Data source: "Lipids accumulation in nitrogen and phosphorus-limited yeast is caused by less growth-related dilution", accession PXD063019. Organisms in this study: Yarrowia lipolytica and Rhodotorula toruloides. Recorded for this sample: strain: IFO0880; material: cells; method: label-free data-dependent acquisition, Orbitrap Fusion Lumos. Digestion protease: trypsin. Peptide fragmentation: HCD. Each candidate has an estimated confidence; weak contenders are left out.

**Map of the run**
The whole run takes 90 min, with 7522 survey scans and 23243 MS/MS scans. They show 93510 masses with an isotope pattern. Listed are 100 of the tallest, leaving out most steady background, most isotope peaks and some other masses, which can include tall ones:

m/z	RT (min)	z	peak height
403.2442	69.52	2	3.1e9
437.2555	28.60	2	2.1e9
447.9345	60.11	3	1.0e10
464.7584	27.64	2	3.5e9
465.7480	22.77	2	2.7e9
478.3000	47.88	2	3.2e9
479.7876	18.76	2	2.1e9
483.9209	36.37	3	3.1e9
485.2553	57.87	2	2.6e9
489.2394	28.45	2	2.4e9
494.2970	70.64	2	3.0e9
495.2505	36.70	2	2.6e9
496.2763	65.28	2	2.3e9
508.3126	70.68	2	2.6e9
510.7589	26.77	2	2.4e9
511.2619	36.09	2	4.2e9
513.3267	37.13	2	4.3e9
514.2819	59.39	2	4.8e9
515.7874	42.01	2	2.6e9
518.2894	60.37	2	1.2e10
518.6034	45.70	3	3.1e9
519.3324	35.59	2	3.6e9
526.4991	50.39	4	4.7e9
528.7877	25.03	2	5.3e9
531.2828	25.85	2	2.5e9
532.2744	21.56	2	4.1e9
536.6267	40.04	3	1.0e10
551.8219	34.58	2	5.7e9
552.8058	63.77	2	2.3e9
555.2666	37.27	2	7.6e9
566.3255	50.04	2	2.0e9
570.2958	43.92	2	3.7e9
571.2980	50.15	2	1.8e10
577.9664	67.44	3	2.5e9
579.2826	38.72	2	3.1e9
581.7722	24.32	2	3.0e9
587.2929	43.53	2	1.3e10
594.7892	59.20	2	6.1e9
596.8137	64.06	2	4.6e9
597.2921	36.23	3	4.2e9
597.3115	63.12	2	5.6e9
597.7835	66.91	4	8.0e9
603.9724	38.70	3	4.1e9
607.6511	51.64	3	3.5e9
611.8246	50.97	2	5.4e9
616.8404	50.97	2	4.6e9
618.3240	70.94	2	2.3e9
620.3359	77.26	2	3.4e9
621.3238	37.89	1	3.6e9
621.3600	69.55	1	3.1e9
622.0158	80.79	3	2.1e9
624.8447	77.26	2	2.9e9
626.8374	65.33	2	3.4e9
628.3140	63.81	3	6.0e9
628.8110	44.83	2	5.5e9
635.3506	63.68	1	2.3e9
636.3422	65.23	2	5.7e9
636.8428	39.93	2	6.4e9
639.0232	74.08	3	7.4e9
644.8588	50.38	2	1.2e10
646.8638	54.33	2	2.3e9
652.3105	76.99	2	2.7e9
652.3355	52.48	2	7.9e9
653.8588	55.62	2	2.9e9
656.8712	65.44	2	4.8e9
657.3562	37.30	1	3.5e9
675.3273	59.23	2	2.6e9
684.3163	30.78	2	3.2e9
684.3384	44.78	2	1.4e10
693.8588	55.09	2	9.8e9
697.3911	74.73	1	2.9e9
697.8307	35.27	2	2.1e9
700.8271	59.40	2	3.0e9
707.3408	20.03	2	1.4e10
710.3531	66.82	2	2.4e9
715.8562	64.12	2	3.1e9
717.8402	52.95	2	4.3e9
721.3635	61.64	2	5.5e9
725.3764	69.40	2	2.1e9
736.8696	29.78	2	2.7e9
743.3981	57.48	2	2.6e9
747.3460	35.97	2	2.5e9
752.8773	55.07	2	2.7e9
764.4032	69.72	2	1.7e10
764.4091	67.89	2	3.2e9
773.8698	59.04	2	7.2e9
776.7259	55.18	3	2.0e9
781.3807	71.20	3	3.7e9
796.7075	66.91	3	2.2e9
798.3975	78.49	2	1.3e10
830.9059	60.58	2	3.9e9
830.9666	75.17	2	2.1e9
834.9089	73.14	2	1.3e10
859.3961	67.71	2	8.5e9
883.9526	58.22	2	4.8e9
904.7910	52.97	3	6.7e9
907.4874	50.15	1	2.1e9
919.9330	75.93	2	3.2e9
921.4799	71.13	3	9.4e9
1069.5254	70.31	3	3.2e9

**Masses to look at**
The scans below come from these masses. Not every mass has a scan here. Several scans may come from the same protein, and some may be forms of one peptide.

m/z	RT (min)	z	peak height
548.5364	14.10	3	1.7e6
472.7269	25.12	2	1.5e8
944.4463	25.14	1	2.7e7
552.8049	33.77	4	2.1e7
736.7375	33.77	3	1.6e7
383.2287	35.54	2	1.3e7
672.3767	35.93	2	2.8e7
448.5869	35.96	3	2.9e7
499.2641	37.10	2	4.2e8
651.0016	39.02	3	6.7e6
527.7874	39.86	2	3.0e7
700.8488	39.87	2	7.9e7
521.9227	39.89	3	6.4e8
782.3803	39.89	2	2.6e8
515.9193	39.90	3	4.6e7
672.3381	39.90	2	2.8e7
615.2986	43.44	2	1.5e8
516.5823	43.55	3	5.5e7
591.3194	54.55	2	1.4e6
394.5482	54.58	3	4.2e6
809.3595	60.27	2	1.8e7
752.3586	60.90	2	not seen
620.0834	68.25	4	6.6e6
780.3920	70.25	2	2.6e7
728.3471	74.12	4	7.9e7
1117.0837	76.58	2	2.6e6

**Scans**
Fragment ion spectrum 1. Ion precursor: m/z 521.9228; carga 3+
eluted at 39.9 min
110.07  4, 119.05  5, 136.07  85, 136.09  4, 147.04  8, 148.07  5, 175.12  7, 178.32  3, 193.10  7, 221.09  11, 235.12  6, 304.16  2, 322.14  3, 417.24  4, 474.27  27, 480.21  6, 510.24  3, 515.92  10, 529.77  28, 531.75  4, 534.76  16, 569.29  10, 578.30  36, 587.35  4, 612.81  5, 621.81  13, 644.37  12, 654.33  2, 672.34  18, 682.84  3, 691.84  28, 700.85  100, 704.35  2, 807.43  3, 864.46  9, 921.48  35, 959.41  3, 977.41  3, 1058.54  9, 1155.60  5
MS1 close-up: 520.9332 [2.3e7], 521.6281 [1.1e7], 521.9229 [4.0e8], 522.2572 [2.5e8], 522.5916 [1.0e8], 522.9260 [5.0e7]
Interpreted peaks: {"175.12": "y1", "304.16": "y2", "417.24": "y3", "474.27": "y4", "587.35": "y5", "644.37": "y6", "807.43": "y7", "864.46": "y8", "921.48": "y9", "1058.54": "y10", "529.77": "y10^2", "1155.60": "y11", "578.30": "y11^2", "621.81": "y12^2", "672.34": "y13^2", "700.85": "y14^2", "221.09": "b2", "322.14": "b3", "977.41": "b10", "569.29": "y11-18^2", "612.81": "y12-18^2", "691.84": "y14-18^2", "959.41": "b10-18", "193.10": "a2", "515.92": "prec-18^3", "110.07": "imm. H", "136.07": "imm. Y"}
Call: YGTSPHGGYGLGLER [0.99]
Source protein: Molybdopterin biosynthesis protein MoeA (Rt10032_c06g2693, A0A511KFG9)

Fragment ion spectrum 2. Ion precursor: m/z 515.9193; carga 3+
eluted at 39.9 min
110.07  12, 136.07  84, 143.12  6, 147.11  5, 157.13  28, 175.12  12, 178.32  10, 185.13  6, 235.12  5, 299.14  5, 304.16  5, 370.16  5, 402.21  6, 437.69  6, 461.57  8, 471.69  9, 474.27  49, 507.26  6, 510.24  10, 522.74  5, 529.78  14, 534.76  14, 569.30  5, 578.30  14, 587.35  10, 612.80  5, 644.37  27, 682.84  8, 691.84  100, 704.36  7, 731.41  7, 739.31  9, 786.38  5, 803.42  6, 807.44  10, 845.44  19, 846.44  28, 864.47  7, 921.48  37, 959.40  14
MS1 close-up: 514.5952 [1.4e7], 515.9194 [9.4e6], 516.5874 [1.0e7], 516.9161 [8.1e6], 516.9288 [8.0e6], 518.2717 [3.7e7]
Against scan 1, this peptide measures about 18.01 Da lighter. Shared peaks include scan 1's y4, y5, y6, y7, y8, y9, y10^2 and y11^2. Moved by the same mass, divided by the ion's charge: scan 1's b10 to 959.40, y12^2 to 612.80, y14^2 to 691.84.
Interpreted peaks: {"175.12": "y1", "304.16": "y2", "474.27": "y4", "587.35": "y5", "644.37": "y6", "807.44": "y7", "864.47": "y8", "921.48": "y9", "529.78": "y10^2", "578.30": "y11^2", "612.80": "y12^2", "691.84": "y14^2", "461.57": "y14^3", "739.31": "b8", "370.16": "b8^2", "959.40": "b10", "846.44": "y8-18", "569.30": "y11-18^2", "682.84": "y14-18^2", "510.24": "prec-17^3", "235.12": "internal PH", "110.07": "imm. H", "136.07": "imm. Y"}
Call: YGTS[Dehydrated]PHGGYGLGLER [0.60]; YGT[Dehydrated]SPHGGYGLGLER [0.25]
Same sequence; the site is what is uncertain.
Source protein: Molybdopterin biosynthesis protein MoeA (Rt10032_c06g2693, A0A511KFG9)

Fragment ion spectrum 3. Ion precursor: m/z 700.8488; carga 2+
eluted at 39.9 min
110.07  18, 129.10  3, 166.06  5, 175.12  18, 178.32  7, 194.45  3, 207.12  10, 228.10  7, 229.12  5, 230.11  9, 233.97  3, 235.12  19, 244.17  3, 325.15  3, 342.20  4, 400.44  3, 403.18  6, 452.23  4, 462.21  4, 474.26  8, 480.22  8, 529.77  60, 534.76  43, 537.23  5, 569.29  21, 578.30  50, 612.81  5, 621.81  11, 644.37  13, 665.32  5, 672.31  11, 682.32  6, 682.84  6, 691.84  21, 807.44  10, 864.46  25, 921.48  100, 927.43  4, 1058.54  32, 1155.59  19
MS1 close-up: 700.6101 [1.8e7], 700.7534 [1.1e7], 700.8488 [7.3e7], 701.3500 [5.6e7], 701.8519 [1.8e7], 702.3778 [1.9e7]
Compared with scan 1, the neutral mass is about 163.06 Da lighter. The two peak together, so the shorter may have broken off the longer in the ion source. The peaks in common include scan 1's y7, y8, y9, y10, y10^2, y11, y11^2 and y12^2.
Interpreted peaks: {"175.12": "y1", "474.26": "y4", "644.37": "y6", "807.44": "y7", "864.46": "y8", "921.48": "y9", "1058.54": "y10", "529.77": "y10^2", "1155.59": "y11", "578.30": "y11^2", "621.81": "y12^2", "480.22": "b5", "927.43": "b10", "569.29": "y11-18^2", "612.81": "y12-18^2", "228.10": "b3-18", "325.15": "b4-18", "462.21": "b5-18", "452.23": "a5", "691.84": "prec-18^2", "207.12": "internal PH-28", "235.12": "internal PH", "110.07": "imm. H"}
Call: GTSPHGGYGLGLER [0.99]
Source protein: Molybdopterin biosynthesis protein MoeA (Rt10032_c06g2693, A0A511KFG9)

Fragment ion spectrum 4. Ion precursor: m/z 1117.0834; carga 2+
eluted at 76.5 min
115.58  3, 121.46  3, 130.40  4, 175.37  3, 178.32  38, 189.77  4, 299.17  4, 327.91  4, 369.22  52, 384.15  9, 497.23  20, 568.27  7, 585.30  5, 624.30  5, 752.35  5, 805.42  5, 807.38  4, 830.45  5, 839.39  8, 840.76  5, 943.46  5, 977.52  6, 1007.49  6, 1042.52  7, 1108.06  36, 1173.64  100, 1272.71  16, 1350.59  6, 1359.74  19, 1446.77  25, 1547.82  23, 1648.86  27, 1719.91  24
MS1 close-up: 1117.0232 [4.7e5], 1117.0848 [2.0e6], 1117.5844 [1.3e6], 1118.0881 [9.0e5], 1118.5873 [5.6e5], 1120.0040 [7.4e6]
Interpreted peaks: {"369.22": "y3", "830.45": "y7", "977.52": "y8", "1173.64": "y10", "1272.71": "y11", "1359.74": "y12", "1446.77": "y13", "1547.82": "y14", "1648.86": "y15", "1719.91": "y16", "585.30": "b6", "384.15": "b4-17", "497.23": "b5-17", "568.27": "b6-17", "1042.52": "b11-18", "299.17": "internal ANL"}
Call: QSANLATTSSVPVFANYIPPR [0.99]
Source protein: Large ribosomal subunit protein mL45 (FGENESH: predicted gene_3.263, A0A0K3CFH2)

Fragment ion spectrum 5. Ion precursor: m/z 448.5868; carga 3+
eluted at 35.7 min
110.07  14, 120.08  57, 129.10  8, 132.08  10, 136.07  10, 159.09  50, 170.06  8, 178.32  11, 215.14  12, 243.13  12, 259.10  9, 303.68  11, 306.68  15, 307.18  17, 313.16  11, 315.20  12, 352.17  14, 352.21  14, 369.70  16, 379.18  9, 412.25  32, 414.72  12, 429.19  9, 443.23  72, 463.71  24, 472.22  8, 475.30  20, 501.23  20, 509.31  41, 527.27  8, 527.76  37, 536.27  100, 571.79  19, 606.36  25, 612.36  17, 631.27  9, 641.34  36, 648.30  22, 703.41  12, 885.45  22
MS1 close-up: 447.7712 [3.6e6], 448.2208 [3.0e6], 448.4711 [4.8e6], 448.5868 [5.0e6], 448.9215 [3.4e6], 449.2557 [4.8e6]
Interpreted peaks: {"315.20": "y3", "412.25": "y4", "509.31": "y5", "606.36": "y6", "303.68": "y6^2", "703.41": "y7", "352.21": "y7^2", "429.19": "b4", "641.34": "b6", "369.70": "b7^2", "129.10": "y1-18", "110.07": "imm. H", "136.07": "imm. Y"}
Call: AYGHVIPPPPPAK [0.90]
Source protein: BY PROTMAP: gi|647399996|emb|CDR45051.1| RHTO0S10e04544g1_1 [Rhodosporidium toruloides] (FGENESH: predicted gene_6.219, A0A0K3CJT1)
Apparently also in the isolation window: LESGNFAWGSEHATRK, charge 4, m/z 448.22; its peaks: b2 243.13, y4 475.30, b5 501.23, y5 612.36, b6 648.30, y8 885.45

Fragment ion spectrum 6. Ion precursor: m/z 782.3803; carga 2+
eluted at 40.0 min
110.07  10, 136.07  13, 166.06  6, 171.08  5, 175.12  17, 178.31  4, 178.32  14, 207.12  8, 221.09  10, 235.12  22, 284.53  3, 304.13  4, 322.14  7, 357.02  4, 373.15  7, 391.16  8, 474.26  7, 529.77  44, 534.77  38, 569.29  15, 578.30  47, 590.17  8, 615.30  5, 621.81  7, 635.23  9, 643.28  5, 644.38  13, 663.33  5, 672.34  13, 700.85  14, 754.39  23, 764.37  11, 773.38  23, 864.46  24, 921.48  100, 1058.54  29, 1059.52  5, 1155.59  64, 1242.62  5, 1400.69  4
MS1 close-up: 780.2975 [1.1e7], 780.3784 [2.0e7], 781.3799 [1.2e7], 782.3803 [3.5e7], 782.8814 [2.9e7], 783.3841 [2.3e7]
Same neutral mass as scan 1, at another charge and at about the same time. Recurring here: scan 1's y9, y10, y10^2, y11, y11^2, y12^2, y13^2 and y14^2.
Interpreted peaks: {"175.12": "y1", "474.26": "y4", "644.38": "y6", "864.46": "y8", "921.48": "y9", "1058.54": "y10", "529.77": "y10^2", "1155.59": "y11", "578.30": "y11^2", "1242.62": "y12", "621.81": "y12^2", "672.34": "y13^2", "1400.69": "y14", "700.85": "y14^2", "221.09": "b2", "322.14": "b3", "643.28": "b6", "569.29": "y11-18^2", "663.33": "y13-18^2", "304.13": "b3-18", "391.16": "b4-18", "773.38": "prec-18^2", "207.12": "internal PH-28", "235.12": "internal PH", "110.07": "imm. H", "136.07": "imm. Y"}
Call: YGTSPHGGYGLGLER [0.99]
Source protein: Molybdopterin biosynthesis protein MoeA (Rt10032_c06g2693, A0A511KFG9)

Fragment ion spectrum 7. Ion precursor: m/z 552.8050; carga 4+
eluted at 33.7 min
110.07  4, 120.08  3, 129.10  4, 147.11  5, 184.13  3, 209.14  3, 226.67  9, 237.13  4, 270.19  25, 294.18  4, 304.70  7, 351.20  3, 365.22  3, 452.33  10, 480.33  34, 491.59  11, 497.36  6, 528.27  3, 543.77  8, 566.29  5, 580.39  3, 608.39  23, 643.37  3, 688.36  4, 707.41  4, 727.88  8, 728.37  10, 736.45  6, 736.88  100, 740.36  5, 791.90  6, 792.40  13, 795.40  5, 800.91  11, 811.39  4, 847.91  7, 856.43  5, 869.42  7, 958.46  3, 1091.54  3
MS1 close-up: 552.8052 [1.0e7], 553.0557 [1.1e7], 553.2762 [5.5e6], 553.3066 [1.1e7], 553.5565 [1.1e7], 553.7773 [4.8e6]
Interpreted peaks: {"147.11": "y1", "294.18": "y2", "351.20": "y3", "566.29": "y5", "795.40": "y7", "1091.54": "y10", "688.36": "y12^2", "736.88": "y13^2", "491.59": "y13^3", "800.91": "y14^2", "270.19": "b2", "184.13": "b3^2", "480.33": "b4", "608.39": "b5", "304.70": "b5^2", "736.45": "b6", "643.37": "b11^2", "707.41": "b12^2", "129.10": "y1-18", "727.88": "y13-18^2", "728.37": "y13-17^2", "791.90": "y14-18^2", "792.40": "y14-17^2", "856.43": "y15-17^2", "452.33": "a4", "580.39": "a5", "120.08": "imm. F"}
Call: RIPIQQPQRPAQTQNTGFK [0.99]
Source protein: Putative amino acid transporter (FGENESH: predicted gene_8.428, A0A0K3CJ85)

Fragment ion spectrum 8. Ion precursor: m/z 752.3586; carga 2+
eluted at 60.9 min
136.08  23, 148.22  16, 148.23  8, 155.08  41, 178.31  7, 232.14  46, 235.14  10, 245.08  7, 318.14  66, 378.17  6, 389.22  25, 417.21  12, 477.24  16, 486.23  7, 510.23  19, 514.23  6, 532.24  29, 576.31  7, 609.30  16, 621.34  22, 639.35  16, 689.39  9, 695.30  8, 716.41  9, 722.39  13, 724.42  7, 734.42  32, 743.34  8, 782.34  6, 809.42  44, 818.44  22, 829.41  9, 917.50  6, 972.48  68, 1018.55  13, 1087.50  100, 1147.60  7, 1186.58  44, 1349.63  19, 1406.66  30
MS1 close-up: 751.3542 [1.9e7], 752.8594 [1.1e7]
Interpreted peaks: {"232.14": "y2", "510.23": "y4", "609.30": "y5", "722.39": "y6", "809.42": "y7", "972.48": "y8", "1087.50": "y9", "1186.58": "y10", "1349.63": "y11", "1406.66": "y12", "155.08": "b2", "318.14": "b3", "417.21": "b4", "532.24": "b5", "695.30": "b6", "782.34": "b7", "514.23": "b5-18", "389.22": "a4", "378.17": "internal YVD", "136.08": "imm. Y"}
Call: PGYVDYSLVYDGR [0.99]
Source protein: Fimbrin (FGENESH: predicted gene_16.53, A0A0K3CV51)

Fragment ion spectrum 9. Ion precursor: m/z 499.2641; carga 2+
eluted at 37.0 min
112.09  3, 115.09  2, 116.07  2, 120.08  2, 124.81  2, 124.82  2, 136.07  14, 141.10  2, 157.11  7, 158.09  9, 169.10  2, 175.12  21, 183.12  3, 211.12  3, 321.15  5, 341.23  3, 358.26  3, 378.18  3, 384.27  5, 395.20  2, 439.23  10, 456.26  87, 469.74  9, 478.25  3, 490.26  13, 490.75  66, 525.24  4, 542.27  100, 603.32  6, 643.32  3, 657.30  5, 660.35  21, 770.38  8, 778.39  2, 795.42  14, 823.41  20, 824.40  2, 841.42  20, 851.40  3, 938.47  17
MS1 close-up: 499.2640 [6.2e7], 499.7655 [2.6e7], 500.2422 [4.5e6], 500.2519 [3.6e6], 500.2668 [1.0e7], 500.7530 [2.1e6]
Interpreted peaks: {"175.12": "y1", "395.20": "y3", "542.27": "y4", "657.30": "y5", "770.38": "y6", "841.42": "y7", "341.23": "b3", "456.26": "b4", "603.32": "b5", "660.35": "b6", "823.41": "b7", "157.11": "y1-18", "158.09": "y1-17", "321.15": "y2-17", "378.18": "y3-17", "525.24": "y4-17", "824.40": "y7-17", "211.12": "b2-17", "439.23": "b4-17", "643.32": "b6-17", "795.42": "a7", "490.26": "prec-18^2", "490.75": "prec-17^2", "112.09": "imm. R-17", "120.08": "imm. F", "136.07": "imm. Y"}
Call: RALDFGYR [0.99]
Source protein: ATP-dependent RNA helicase (FGENESH: predicted gene_10.327, A0A0K3CIY5)

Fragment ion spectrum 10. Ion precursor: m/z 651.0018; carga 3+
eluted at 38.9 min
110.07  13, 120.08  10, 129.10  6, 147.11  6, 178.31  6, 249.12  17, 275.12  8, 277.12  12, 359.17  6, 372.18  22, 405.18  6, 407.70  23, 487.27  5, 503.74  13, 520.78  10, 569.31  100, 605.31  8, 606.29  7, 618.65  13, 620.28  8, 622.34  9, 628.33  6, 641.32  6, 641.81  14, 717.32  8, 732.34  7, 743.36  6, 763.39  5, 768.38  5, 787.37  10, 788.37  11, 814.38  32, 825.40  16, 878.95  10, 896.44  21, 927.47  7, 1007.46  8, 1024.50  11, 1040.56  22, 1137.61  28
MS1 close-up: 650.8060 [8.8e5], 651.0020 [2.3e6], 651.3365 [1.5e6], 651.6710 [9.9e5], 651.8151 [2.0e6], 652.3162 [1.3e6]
Interpreted peaks: {"147.11": "y1", "1040.56": "y10", "520.78": "y10^2", "1137.61": "y11", "569.31": "y11^2", "878.95": "y17^2", "927.47": "y18^2", "618.65": "y18^3", "606.29": "b6", "372.18": "b7^2", "814.38": "b8", "407.70": "b8^2", "732.34": "b15^2", "129.10": "y1-18", "620.28": "internal PDAQHA", "110.07": "imm. H"}
Call: PPPDAQHAPPADTPAIVEK [0.90]
Source protein: Major facilitator superfamily domain-containing protein (AAT19DRAFT_9713, A0A2T0A0P4)

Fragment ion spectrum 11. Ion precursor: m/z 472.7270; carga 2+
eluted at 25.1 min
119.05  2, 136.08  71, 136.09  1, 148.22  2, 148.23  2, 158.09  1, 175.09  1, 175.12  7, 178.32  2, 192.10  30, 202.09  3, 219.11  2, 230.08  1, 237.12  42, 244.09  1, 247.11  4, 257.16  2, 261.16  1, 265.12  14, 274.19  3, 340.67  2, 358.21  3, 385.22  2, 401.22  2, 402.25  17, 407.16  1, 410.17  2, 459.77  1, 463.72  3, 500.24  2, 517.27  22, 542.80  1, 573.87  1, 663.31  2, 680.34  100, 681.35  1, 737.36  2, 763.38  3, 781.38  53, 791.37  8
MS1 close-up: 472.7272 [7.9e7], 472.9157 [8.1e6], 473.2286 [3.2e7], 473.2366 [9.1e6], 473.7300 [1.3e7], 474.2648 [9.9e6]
Interpreted peaks: {"175.12": "y1", "274.19": "y2", "402.25": "y3", "517.27": "y4", "680.34": "y5", "340.67": "y5^2", "781.38": "y6", "265.12": "b2", "158.09": "y1-17", "257.16": "y2-17", "385.22": "y3-17", "500.24": "y4-17", "663.31": "y5-17", "763.38": "y6-18", "247.11": "b2-18", "410.17": "b3-18", "237.12": "a2", "463.72": "prec-18^2", "244.09": "internal DQ", "407.16": "internal YDQ", "136.08": "imm. Y"}
Call: YTYDQVR [0.99]
Source protein: Fimbrin (FGENESH: predicted gene_16.53, A0A0K3CV51)

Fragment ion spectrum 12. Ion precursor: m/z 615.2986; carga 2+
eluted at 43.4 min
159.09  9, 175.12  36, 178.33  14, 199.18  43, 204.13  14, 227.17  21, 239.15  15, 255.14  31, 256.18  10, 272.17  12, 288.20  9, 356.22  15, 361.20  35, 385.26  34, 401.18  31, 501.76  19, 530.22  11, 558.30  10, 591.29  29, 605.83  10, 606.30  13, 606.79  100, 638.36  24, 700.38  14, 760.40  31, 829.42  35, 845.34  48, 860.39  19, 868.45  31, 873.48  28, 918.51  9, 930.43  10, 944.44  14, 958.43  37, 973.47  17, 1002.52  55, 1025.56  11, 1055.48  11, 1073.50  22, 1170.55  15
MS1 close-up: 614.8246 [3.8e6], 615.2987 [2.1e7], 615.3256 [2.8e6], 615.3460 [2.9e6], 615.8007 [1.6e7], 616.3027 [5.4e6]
Interpreted peaks: {"175.12": "y1", "272.17": "y2", "385.26": "y3", "700.38": "y5", "829.42": "y6", "944.44": "y7", "1073.50": "y8", "401.18": "b3", "530.22": "b4", "845.34": "b6", "958.43": "b7", "1055.48": "b8", "255.14": "y2-17", "930.43": "a7", "606.30": "prec-18^2", "606.79": "prec-17^2", "159.09": "imm. W"}
Call: REDEWELPR [0.99]
Source protein: Molybdopterin biosynthesis protein MoeA (Rt10032_c06g2693, A0A511KFG9)
Apparently also in the isolation window: VRLPGDTEWR, charge 2, m/z 614.82; its peaks: b2 256.18, y2 361.20, y4 591.29, b6 638.36, y7 860.39, b8 868.45

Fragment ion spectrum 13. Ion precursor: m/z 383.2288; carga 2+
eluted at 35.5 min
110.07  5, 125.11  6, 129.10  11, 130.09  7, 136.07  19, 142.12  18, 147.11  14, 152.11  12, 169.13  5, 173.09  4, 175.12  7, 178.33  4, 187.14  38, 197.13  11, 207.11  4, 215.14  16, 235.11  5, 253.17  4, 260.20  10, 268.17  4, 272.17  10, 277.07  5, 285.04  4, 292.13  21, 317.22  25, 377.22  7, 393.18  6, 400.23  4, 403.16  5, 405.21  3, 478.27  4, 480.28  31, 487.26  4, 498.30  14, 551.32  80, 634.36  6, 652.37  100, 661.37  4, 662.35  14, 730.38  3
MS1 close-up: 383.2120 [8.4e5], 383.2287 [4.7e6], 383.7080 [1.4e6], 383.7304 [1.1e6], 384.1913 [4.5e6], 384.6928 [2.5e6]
Interpreted peaks: {"147.11": "y1", "260.20": "y2", "317.22": "y3", "480.28": "y4", "551.32": "y5", "652.37": "y6", "215.14": "b2", "129.10": "y1-18", "130.09": "y1-17", "634.36": "y6-18", "197.13": "b2-18", "268.17": "b3-18", "187.14": "a2", "173.09": "internal TA", "207.11": "internal AY-28", "235.11": "internal AY", "292.13": "internal AYG", "393.18": "internal TAYG", "405.21": "internal AYGL", "136.07": "imm. Y"}
Call: LTAYGLK [0.85]; LTAYGIK [0.10]
Mass alone cannot separate the I and L versions.
Source protein: BY PROTMAP: gi|472587321|gb|EMS24820.1| histone-like transcription factor (CBF/NF-Y) [Rhodosporidium toruloides NP11] gi|647401248|emb|CDR47362.1| RHTO0S14e02564g1_1 [Rhodosporidium toruloides] (FGENESH: predicted gene_2.606, A0A0K3CEF3)

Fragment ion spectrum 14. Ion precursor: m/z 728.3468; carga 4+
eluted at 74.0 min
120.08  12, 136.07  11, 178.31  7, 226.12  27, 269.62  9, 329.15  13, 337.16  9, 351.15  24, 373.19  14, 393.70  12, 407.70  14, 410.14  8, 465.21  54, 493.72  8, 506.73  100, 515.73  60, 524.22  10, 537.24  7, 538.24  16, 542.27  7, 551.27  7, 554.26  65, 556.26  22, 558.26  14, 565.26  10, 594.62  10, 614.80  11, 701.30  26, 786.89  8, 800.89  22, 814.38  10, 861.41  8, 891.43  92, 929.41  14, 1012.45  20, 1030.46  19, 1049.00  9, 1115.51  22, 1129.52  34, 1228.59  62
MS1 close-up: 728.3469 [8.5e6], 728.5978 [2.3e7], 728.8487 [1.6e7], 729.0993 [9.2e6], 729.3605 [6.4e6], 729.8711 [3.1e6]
Interpreted peaks: {"329.15": "y2", "554.26": "y4", "891.43": "y15^2", "594.62": "y15^3", "1049.00": "y18^2", "538.24": "b4", "269.62": "b4^2", "701.30": "b5", "351.15": "b5^2", "814.38": "b6", "407.70": "b6^2", "929.41": "b7", "465.21": "b7^2", "1030.46": "b8", "515.73": "b8^2", "1129.52": "b9", "565.26": "b9^2", "861.41": "b22^3", "537.24": "y4-17", "1012.45": "b8-18", "506.73": "b8-18^2", "556.26": "b9-18^2", "226.12": "internal PQ", "373.19": "internal PQF", "120.08": "imm. F", "136.07": "imm. Y"}
Call: RDHEYIDTVPADEVDTHLHIPQFY [0.90]
Source protein: ATP-dependent RNA helicase (FGENESH: predicted gene_10.327, A0A0K3CIY5)

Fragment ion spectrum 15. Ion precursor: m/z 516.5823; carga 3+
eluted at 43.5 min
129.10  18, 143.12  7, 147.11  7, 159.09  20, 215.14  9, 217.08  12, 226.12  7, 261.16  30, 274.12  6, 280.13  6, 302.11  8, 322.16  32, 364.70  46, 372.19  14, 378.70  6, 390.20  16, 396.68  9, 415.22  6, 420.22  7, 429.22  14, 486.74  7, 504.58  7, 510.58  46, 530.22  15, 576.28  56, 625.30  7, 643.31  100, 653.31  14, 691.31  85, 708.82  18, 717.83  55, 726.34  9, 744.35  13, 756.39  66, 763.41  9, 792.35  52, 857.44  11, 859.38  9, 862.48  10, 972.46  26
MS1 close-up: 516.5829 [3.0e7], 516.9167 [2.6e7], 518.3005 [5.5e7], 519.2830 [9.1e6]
Interpreted peaks: {"147.11": "y1", "261.16": "y2", "390.20": "y3", "576.28": "y4", "691.31": "y5", "792.35": "y6", "396.68": "y6^2", "653.31": "y10^2", "717.83": "y11^2", "643.31": "b5", "322.16": "b5^2", "756.39": "b6", "378.70": "b6^2", "857.44": "b7", "429.22": "b7^2", "972.46": "b8", "486.74": "b8^2", "129.10": "y1-18", "372.19": "y3-18", "280.13": "y4-17^2", "708.82": "y11-18^2", "625.30": "b5-18", "420.22": "b7-18^2", "215.14": "a2", "510.58": "prec-18^3", "217.08": "internal TD", "274.12": "internal DW-28", "302.11": "internal DW", "530.22": "internal ERED", "159.09": "imm. W"}
Call: IEREDLTDWENK [0.99]
Source protein: Major facilitator superfamily domain-containing protein (AAT19DRAFT_9713, A0A2T0A0P4)

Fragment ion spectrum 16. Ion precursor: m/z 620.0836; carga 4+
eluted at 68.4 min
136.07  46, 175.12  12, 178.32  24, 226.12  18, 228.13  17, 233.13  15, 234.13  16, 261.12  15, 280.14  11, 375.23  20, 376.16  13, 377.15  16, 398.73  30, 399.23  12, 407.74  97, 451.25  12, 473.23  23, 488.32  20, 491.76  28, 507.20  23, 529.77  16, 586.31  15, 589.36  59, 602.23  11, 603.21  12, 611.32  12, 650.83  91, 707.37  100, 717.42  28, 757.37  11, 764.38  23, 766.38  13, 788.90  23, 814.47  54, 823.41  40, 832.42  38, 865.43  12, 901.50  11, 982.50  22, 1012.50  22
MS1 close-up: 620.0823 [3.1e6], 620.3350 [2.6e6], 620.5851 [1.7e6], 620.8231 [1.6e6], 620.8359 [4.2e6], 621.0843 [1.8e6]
Interpreted peaks: {"175.12": "y1", "375.23": "y3", "488.32": "y4", "589.36": "y5", "717.42": "y6", "814.47": "y7", "407.74": "y7^2", "901.50": "y8", "451.25": "y8^2", "280.14": "b3", "473.23": "b10^2", "529.77": "b11^2", "586.31": "b12^2", "650.83": "b13^2", "707.37": "b14^2", "788.90": "b15^2", "832.42": "b16^2", "398.73": "y7-18^2", "399.23": "y7-17^2", "823.41": "b16-18^2", "226.12": "internal PQ", "136.07": "imm. Y"}
Call: AAHSASVSPHILELYSPQTLSIR [0.99]
Source protein: Uncharacterized protein (AAT19DRAFT_8587, A0A2T0AHM9)

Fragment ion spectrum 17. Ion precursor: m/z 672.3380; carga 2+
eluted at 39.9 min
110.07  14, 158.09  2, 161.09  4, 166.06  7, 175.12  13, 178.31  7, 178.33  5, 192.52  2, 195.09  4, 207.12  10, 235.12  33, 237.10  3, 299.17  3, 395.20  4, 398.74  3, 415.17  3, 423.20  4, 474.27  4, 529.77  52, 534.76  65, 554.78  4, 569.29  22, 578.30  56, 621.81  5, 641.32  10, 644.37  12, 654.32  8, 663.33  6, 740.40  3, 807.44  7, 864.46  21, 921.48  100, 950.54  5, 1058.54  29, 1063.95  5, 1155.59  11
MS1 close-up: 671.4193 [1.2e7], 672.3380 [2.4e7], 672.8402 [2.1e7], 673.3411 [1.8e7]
Compared with scan 3, this peptide measures about 57.02 Da lighter. The two peak together, so the shorter may have broken off the longer in the ion source. Shared peaks include that scan's y7, y8, y9, y10, y10^2, y11, y11^2 and y12^2. Shifted by that mass: that scan's b5 to 423.20 (b4 here).
Interpreted peaks: {"175.12": "y1", "474.27": "y4", "644.37": "y6", "807.44": "y7", "864.46": "y8", "921.48": "y9", "1058.54": "y10", "529.77": "y10^2", "1155.59": "y11", "578.30": "y11^2", "621.81": "y12^2", "423.20": "b4", "158.09": "y1-17", "569.29": "y11-18^2", "161.09": "a2", "395.20": "a4", "663.33": "prec-18^2", "195.09": "internal HG", "207.12": "internal PH-28", "235.12": "internal PH", "415.17": "internal HGGY", "110.07": "imm. H"}
Call: TSPHGGYGLGLER [0.99]
Source protein: Molybdopterin biosynthesis protein MoeA (Rt10032_c06g2693, A0A511KFG9)

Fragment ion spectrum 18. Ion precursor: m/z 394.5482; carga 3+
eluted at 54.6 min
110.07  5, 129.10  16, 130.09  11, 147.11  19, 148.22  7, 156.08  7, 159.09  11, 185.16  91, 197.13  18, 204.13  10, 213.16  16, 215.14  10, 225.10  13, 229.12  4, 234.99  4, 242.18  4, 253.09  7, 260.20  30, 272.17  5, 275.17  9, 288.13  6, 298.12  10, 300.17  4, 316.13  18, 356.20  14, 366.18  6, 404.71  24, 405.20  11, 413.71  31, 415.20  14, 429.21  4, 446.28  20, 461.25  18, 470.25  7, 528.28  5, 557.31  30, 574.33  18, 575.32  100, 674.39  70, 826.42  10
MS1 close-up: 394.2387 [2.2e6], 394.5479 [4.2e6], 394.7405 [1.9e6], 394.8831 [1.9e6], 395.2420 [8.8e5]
Interpreted peaks: {"147.11": "y1", "204.13": "y2", "275.17": "y3", "461.25": "y4", "574.33": "y5", "356.20": "y6^2", "826.42": "y7", "413.71": "y7^2", "470.25": "y8^2", "129.10": "y1-18", "130.09": "y1-17", "557.31": "y5-17", "404.71": "y7-18^2", "405.20": "y7-17^2", "215.14": "a2", "366.18": "internal IDH", "110.07": "imm. H", "159.09": "imm. W"}
Call: ELIDHLWAGK [0.99]
Source protein: Molybdopterin biosynthesis protein MoeA (Rt10032_c06g2693, A0A511KFG9)

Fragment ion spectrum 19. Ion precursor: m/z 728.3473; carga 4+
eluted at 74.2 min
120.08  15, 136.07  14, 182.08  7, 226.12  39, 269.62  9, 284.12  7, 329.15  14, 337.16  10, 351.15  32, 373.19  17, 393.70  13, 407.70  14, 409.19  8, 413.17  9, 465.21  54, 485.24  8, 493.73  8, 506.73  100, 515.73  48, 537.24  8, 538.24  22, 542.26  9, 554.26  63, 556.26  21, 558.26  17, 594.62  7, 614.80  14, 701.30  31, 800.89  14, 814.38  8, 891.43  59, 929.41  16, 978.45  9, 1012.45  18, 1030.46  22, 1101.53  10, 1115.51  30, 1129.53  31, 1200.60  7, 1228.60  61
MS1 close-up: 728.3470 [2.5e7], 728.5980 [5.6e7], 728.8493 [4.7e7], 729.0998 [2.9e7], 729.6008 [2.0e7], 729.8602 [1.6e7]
The same precursor as scan 14 and at about the same time. The peaks in common include scan 14's b7^2, b8, b8^2, b9, y2, y4, y15^2 and y15^3.
Interpreted peaks: {"182.08": "y1", "329.15": "y2", "554.26": "y4", "891.43": "y15^2", "594.62": "y15^3", "409.19": "b3", "538.24": "b4", "269.62": "b4^2", "701.30": "b5", "351.15": "b5^2", "814.38": "b6", "407.70": "b6^2", "929.41": "b7", "465.21": "b7^2", "1030.46": "b8", "515.73": "b8^2", "1129.53": "b9", "537.24": "y4-17", "1012.45": "b8-18", "506.73": "b8-18^2", "556.26": "b9-18^2", "1101.53": "a9", "226.12": "internal PQ", "284.12": "internal PAD", "373.19": "internal PQF", "413.17": "internal PADE", "120.08": "imm. F", "136.07": "imm. Y"}
Call: RDHEYIDTVPADEVDTHLHIPQFY [0.90]
Source protein: ATP-dependent RNA helicase (FGENESH: predicted gene_10.327, A0A0K3CIY5)

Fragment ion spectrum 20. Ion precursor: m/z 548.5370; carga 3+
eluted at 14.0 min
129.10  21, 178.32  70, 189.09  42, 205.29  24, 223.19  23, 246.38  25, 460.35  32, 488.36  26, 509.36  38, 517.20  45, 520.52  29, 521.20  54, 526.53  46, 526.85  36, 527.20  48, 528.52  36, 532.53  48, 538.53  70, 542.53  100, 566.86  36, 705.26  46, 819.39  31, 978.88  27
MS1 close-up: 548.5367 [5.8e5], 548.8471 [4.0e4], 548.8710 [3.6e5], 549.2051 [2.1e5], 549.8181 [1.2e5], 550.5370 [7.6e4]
Interpreted peaks: -
Call: unknown

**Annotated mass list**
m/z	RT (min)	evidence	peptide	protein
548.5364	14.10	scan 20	not assigned	-
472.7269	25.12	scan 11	YTYDQVR	Fimbrin (A0A0K3CV51)
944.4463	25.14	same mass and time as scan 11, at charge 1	YTYDQVR	Fimbrin (A0A0K3CV51)
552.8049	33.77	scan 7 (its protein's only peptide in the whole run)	RIPIQQPQRPAQTQNTGFK	Putative amino acid transporter (A0A0K3CJ85) (rests on one peptide)
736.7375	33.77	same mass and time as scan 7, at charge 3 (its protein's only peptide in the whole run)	RIPIQQPQRPAQTQNTGFK	Putative amino acid transporter (A0A0K3CJ85) (rests on one peptide)
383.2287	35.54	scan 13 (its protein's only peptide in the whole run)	LTAYGLK	BY PROTMAP: gi|472587321|gb|EMS24820.1| histone-like transcription factor (CBF/NF-Y) [Rhodosporidium toruloides NP11] gi|647401248|emb|CDR47362.1| RHTO0S14e02564g1_1 [Rhodosporidium toruloides] (A0A0K3CEF3) (rests on one peptide)
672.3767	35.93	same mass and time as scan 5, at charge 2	AYGHVIPPPPPAK	BY PROTMAP: gi|647399996|emb|CDR45051.1| RHTO0S10e04544g1_1 [Rhodosporidium toruloides] (A0A0K3CJT1)
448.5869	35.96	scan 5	AYGHVIPPPPPAK	BY PROTMAP: gi|647399996|emb|CDR45051.1| RHTO0S10e04544g1_1 [Rhodosporidium toruloides] (A0A0K3CJT1)
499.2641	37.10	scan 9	RALDFGYR	ATP-dependent RNA helicase (A0A0K3CIY5)
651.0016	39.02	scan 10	PPPDAQHAPPADTPAIVEK	Major facilitator superfamily domain-containing protein (A0A2T0A0P4)
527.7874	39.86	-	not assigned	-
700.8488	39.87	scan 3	GTSPHGGYGLGLER	Molybdopterin biosynthesis protein MoeA (A0A511KFG9)
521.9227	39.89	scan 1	YGTSPHGGYGLGLER	Molybdopterin biosynthesis protein MoeA (A0A511KFG9)
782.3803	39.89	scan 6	YGTSPHGGYGLGLER	Molybdopterin biosynthesis protein MoeA (A0A511KFG9)
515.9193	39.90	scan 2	YGTS[Dehydrated]PHGGYGLGLER (site uncertain)	Molybdopterin biosynthesis protein MoeA (A0A511KFG9)
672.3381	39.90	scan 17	TSPHGGYGLGLER	Molybdopterin biosynthesis protein MoeA (A0A511KFG9)
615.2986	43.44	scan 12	REDEWELPR	Molybdopterin biosynthesis protein MoeA (A0A511KFG9)
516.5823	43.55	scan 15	IEREDLTDWENK	Major facilitator superfamily domain-containing protein (A0A2T0A0P4)
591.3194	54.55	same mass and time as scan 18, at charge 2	ELIDHLWAGK	Molybdopterin biosynthesis protein MoeA (A0A511KFG9)
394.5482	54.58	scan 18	ELIDHLWAGK	Molybdopterin biosynthesis protein MoeA (A0A511KFG9)
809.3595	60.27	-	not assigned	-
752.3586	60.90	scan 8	PGYVDYSLVYDGR	Fimbrin (A0A0K3CV51)
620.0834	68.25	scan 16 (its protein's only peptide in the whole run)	AAHSASVSPHILELYSPQTLSIR	Uncharacterized protein (A0A2T0AHM9) (rests on one peptide)
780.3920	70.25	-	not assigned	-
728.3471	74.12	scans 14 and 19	RDHEYIDTVPADEVDTHLHIPQFY	ATP-dependent RNA helicase (A0A0K3CIY5)
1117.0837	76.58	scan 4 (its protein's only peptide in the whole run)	QSANLATTSSVPVFANYIPPR	Large ribosomal subunit protein mL45 (A0A0K3CFH2) (rests on one peptide)

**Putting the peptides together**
- Scans 1, 2, 3, 6, 12, 17 and 18: 5 peptides of Molybdopterin biosynthesis protein MoeA (Rt10032_c06g2693, A0A511KFG9). These scans cover residues 404-413, 547-561 and 1189-1197 of its 1280 residues.
- Scans 8 and 11: 2 peptides of Fimbrin (FGENESH: predicted gene_16.53, A0A0K3CV51). These scans cover residues 58-64 and 605-617 of its 672 residues.
- Scans 9, 14 and 19: 2 peptides of ATP-dependent RNA helicase (FGENESH: predicted gene_10.327, A0A0K3CIY5). These scans cover residues 336-359 and 676-683 of its 756 residues.
- Scans 10 and 15: 2 peptides of Major facilitator superfamily domain-containing protein (AAT19DRAFT_9713, A0A2T0A0P4). These scans cover residues 73-91 and 580-591 of its 597 residues.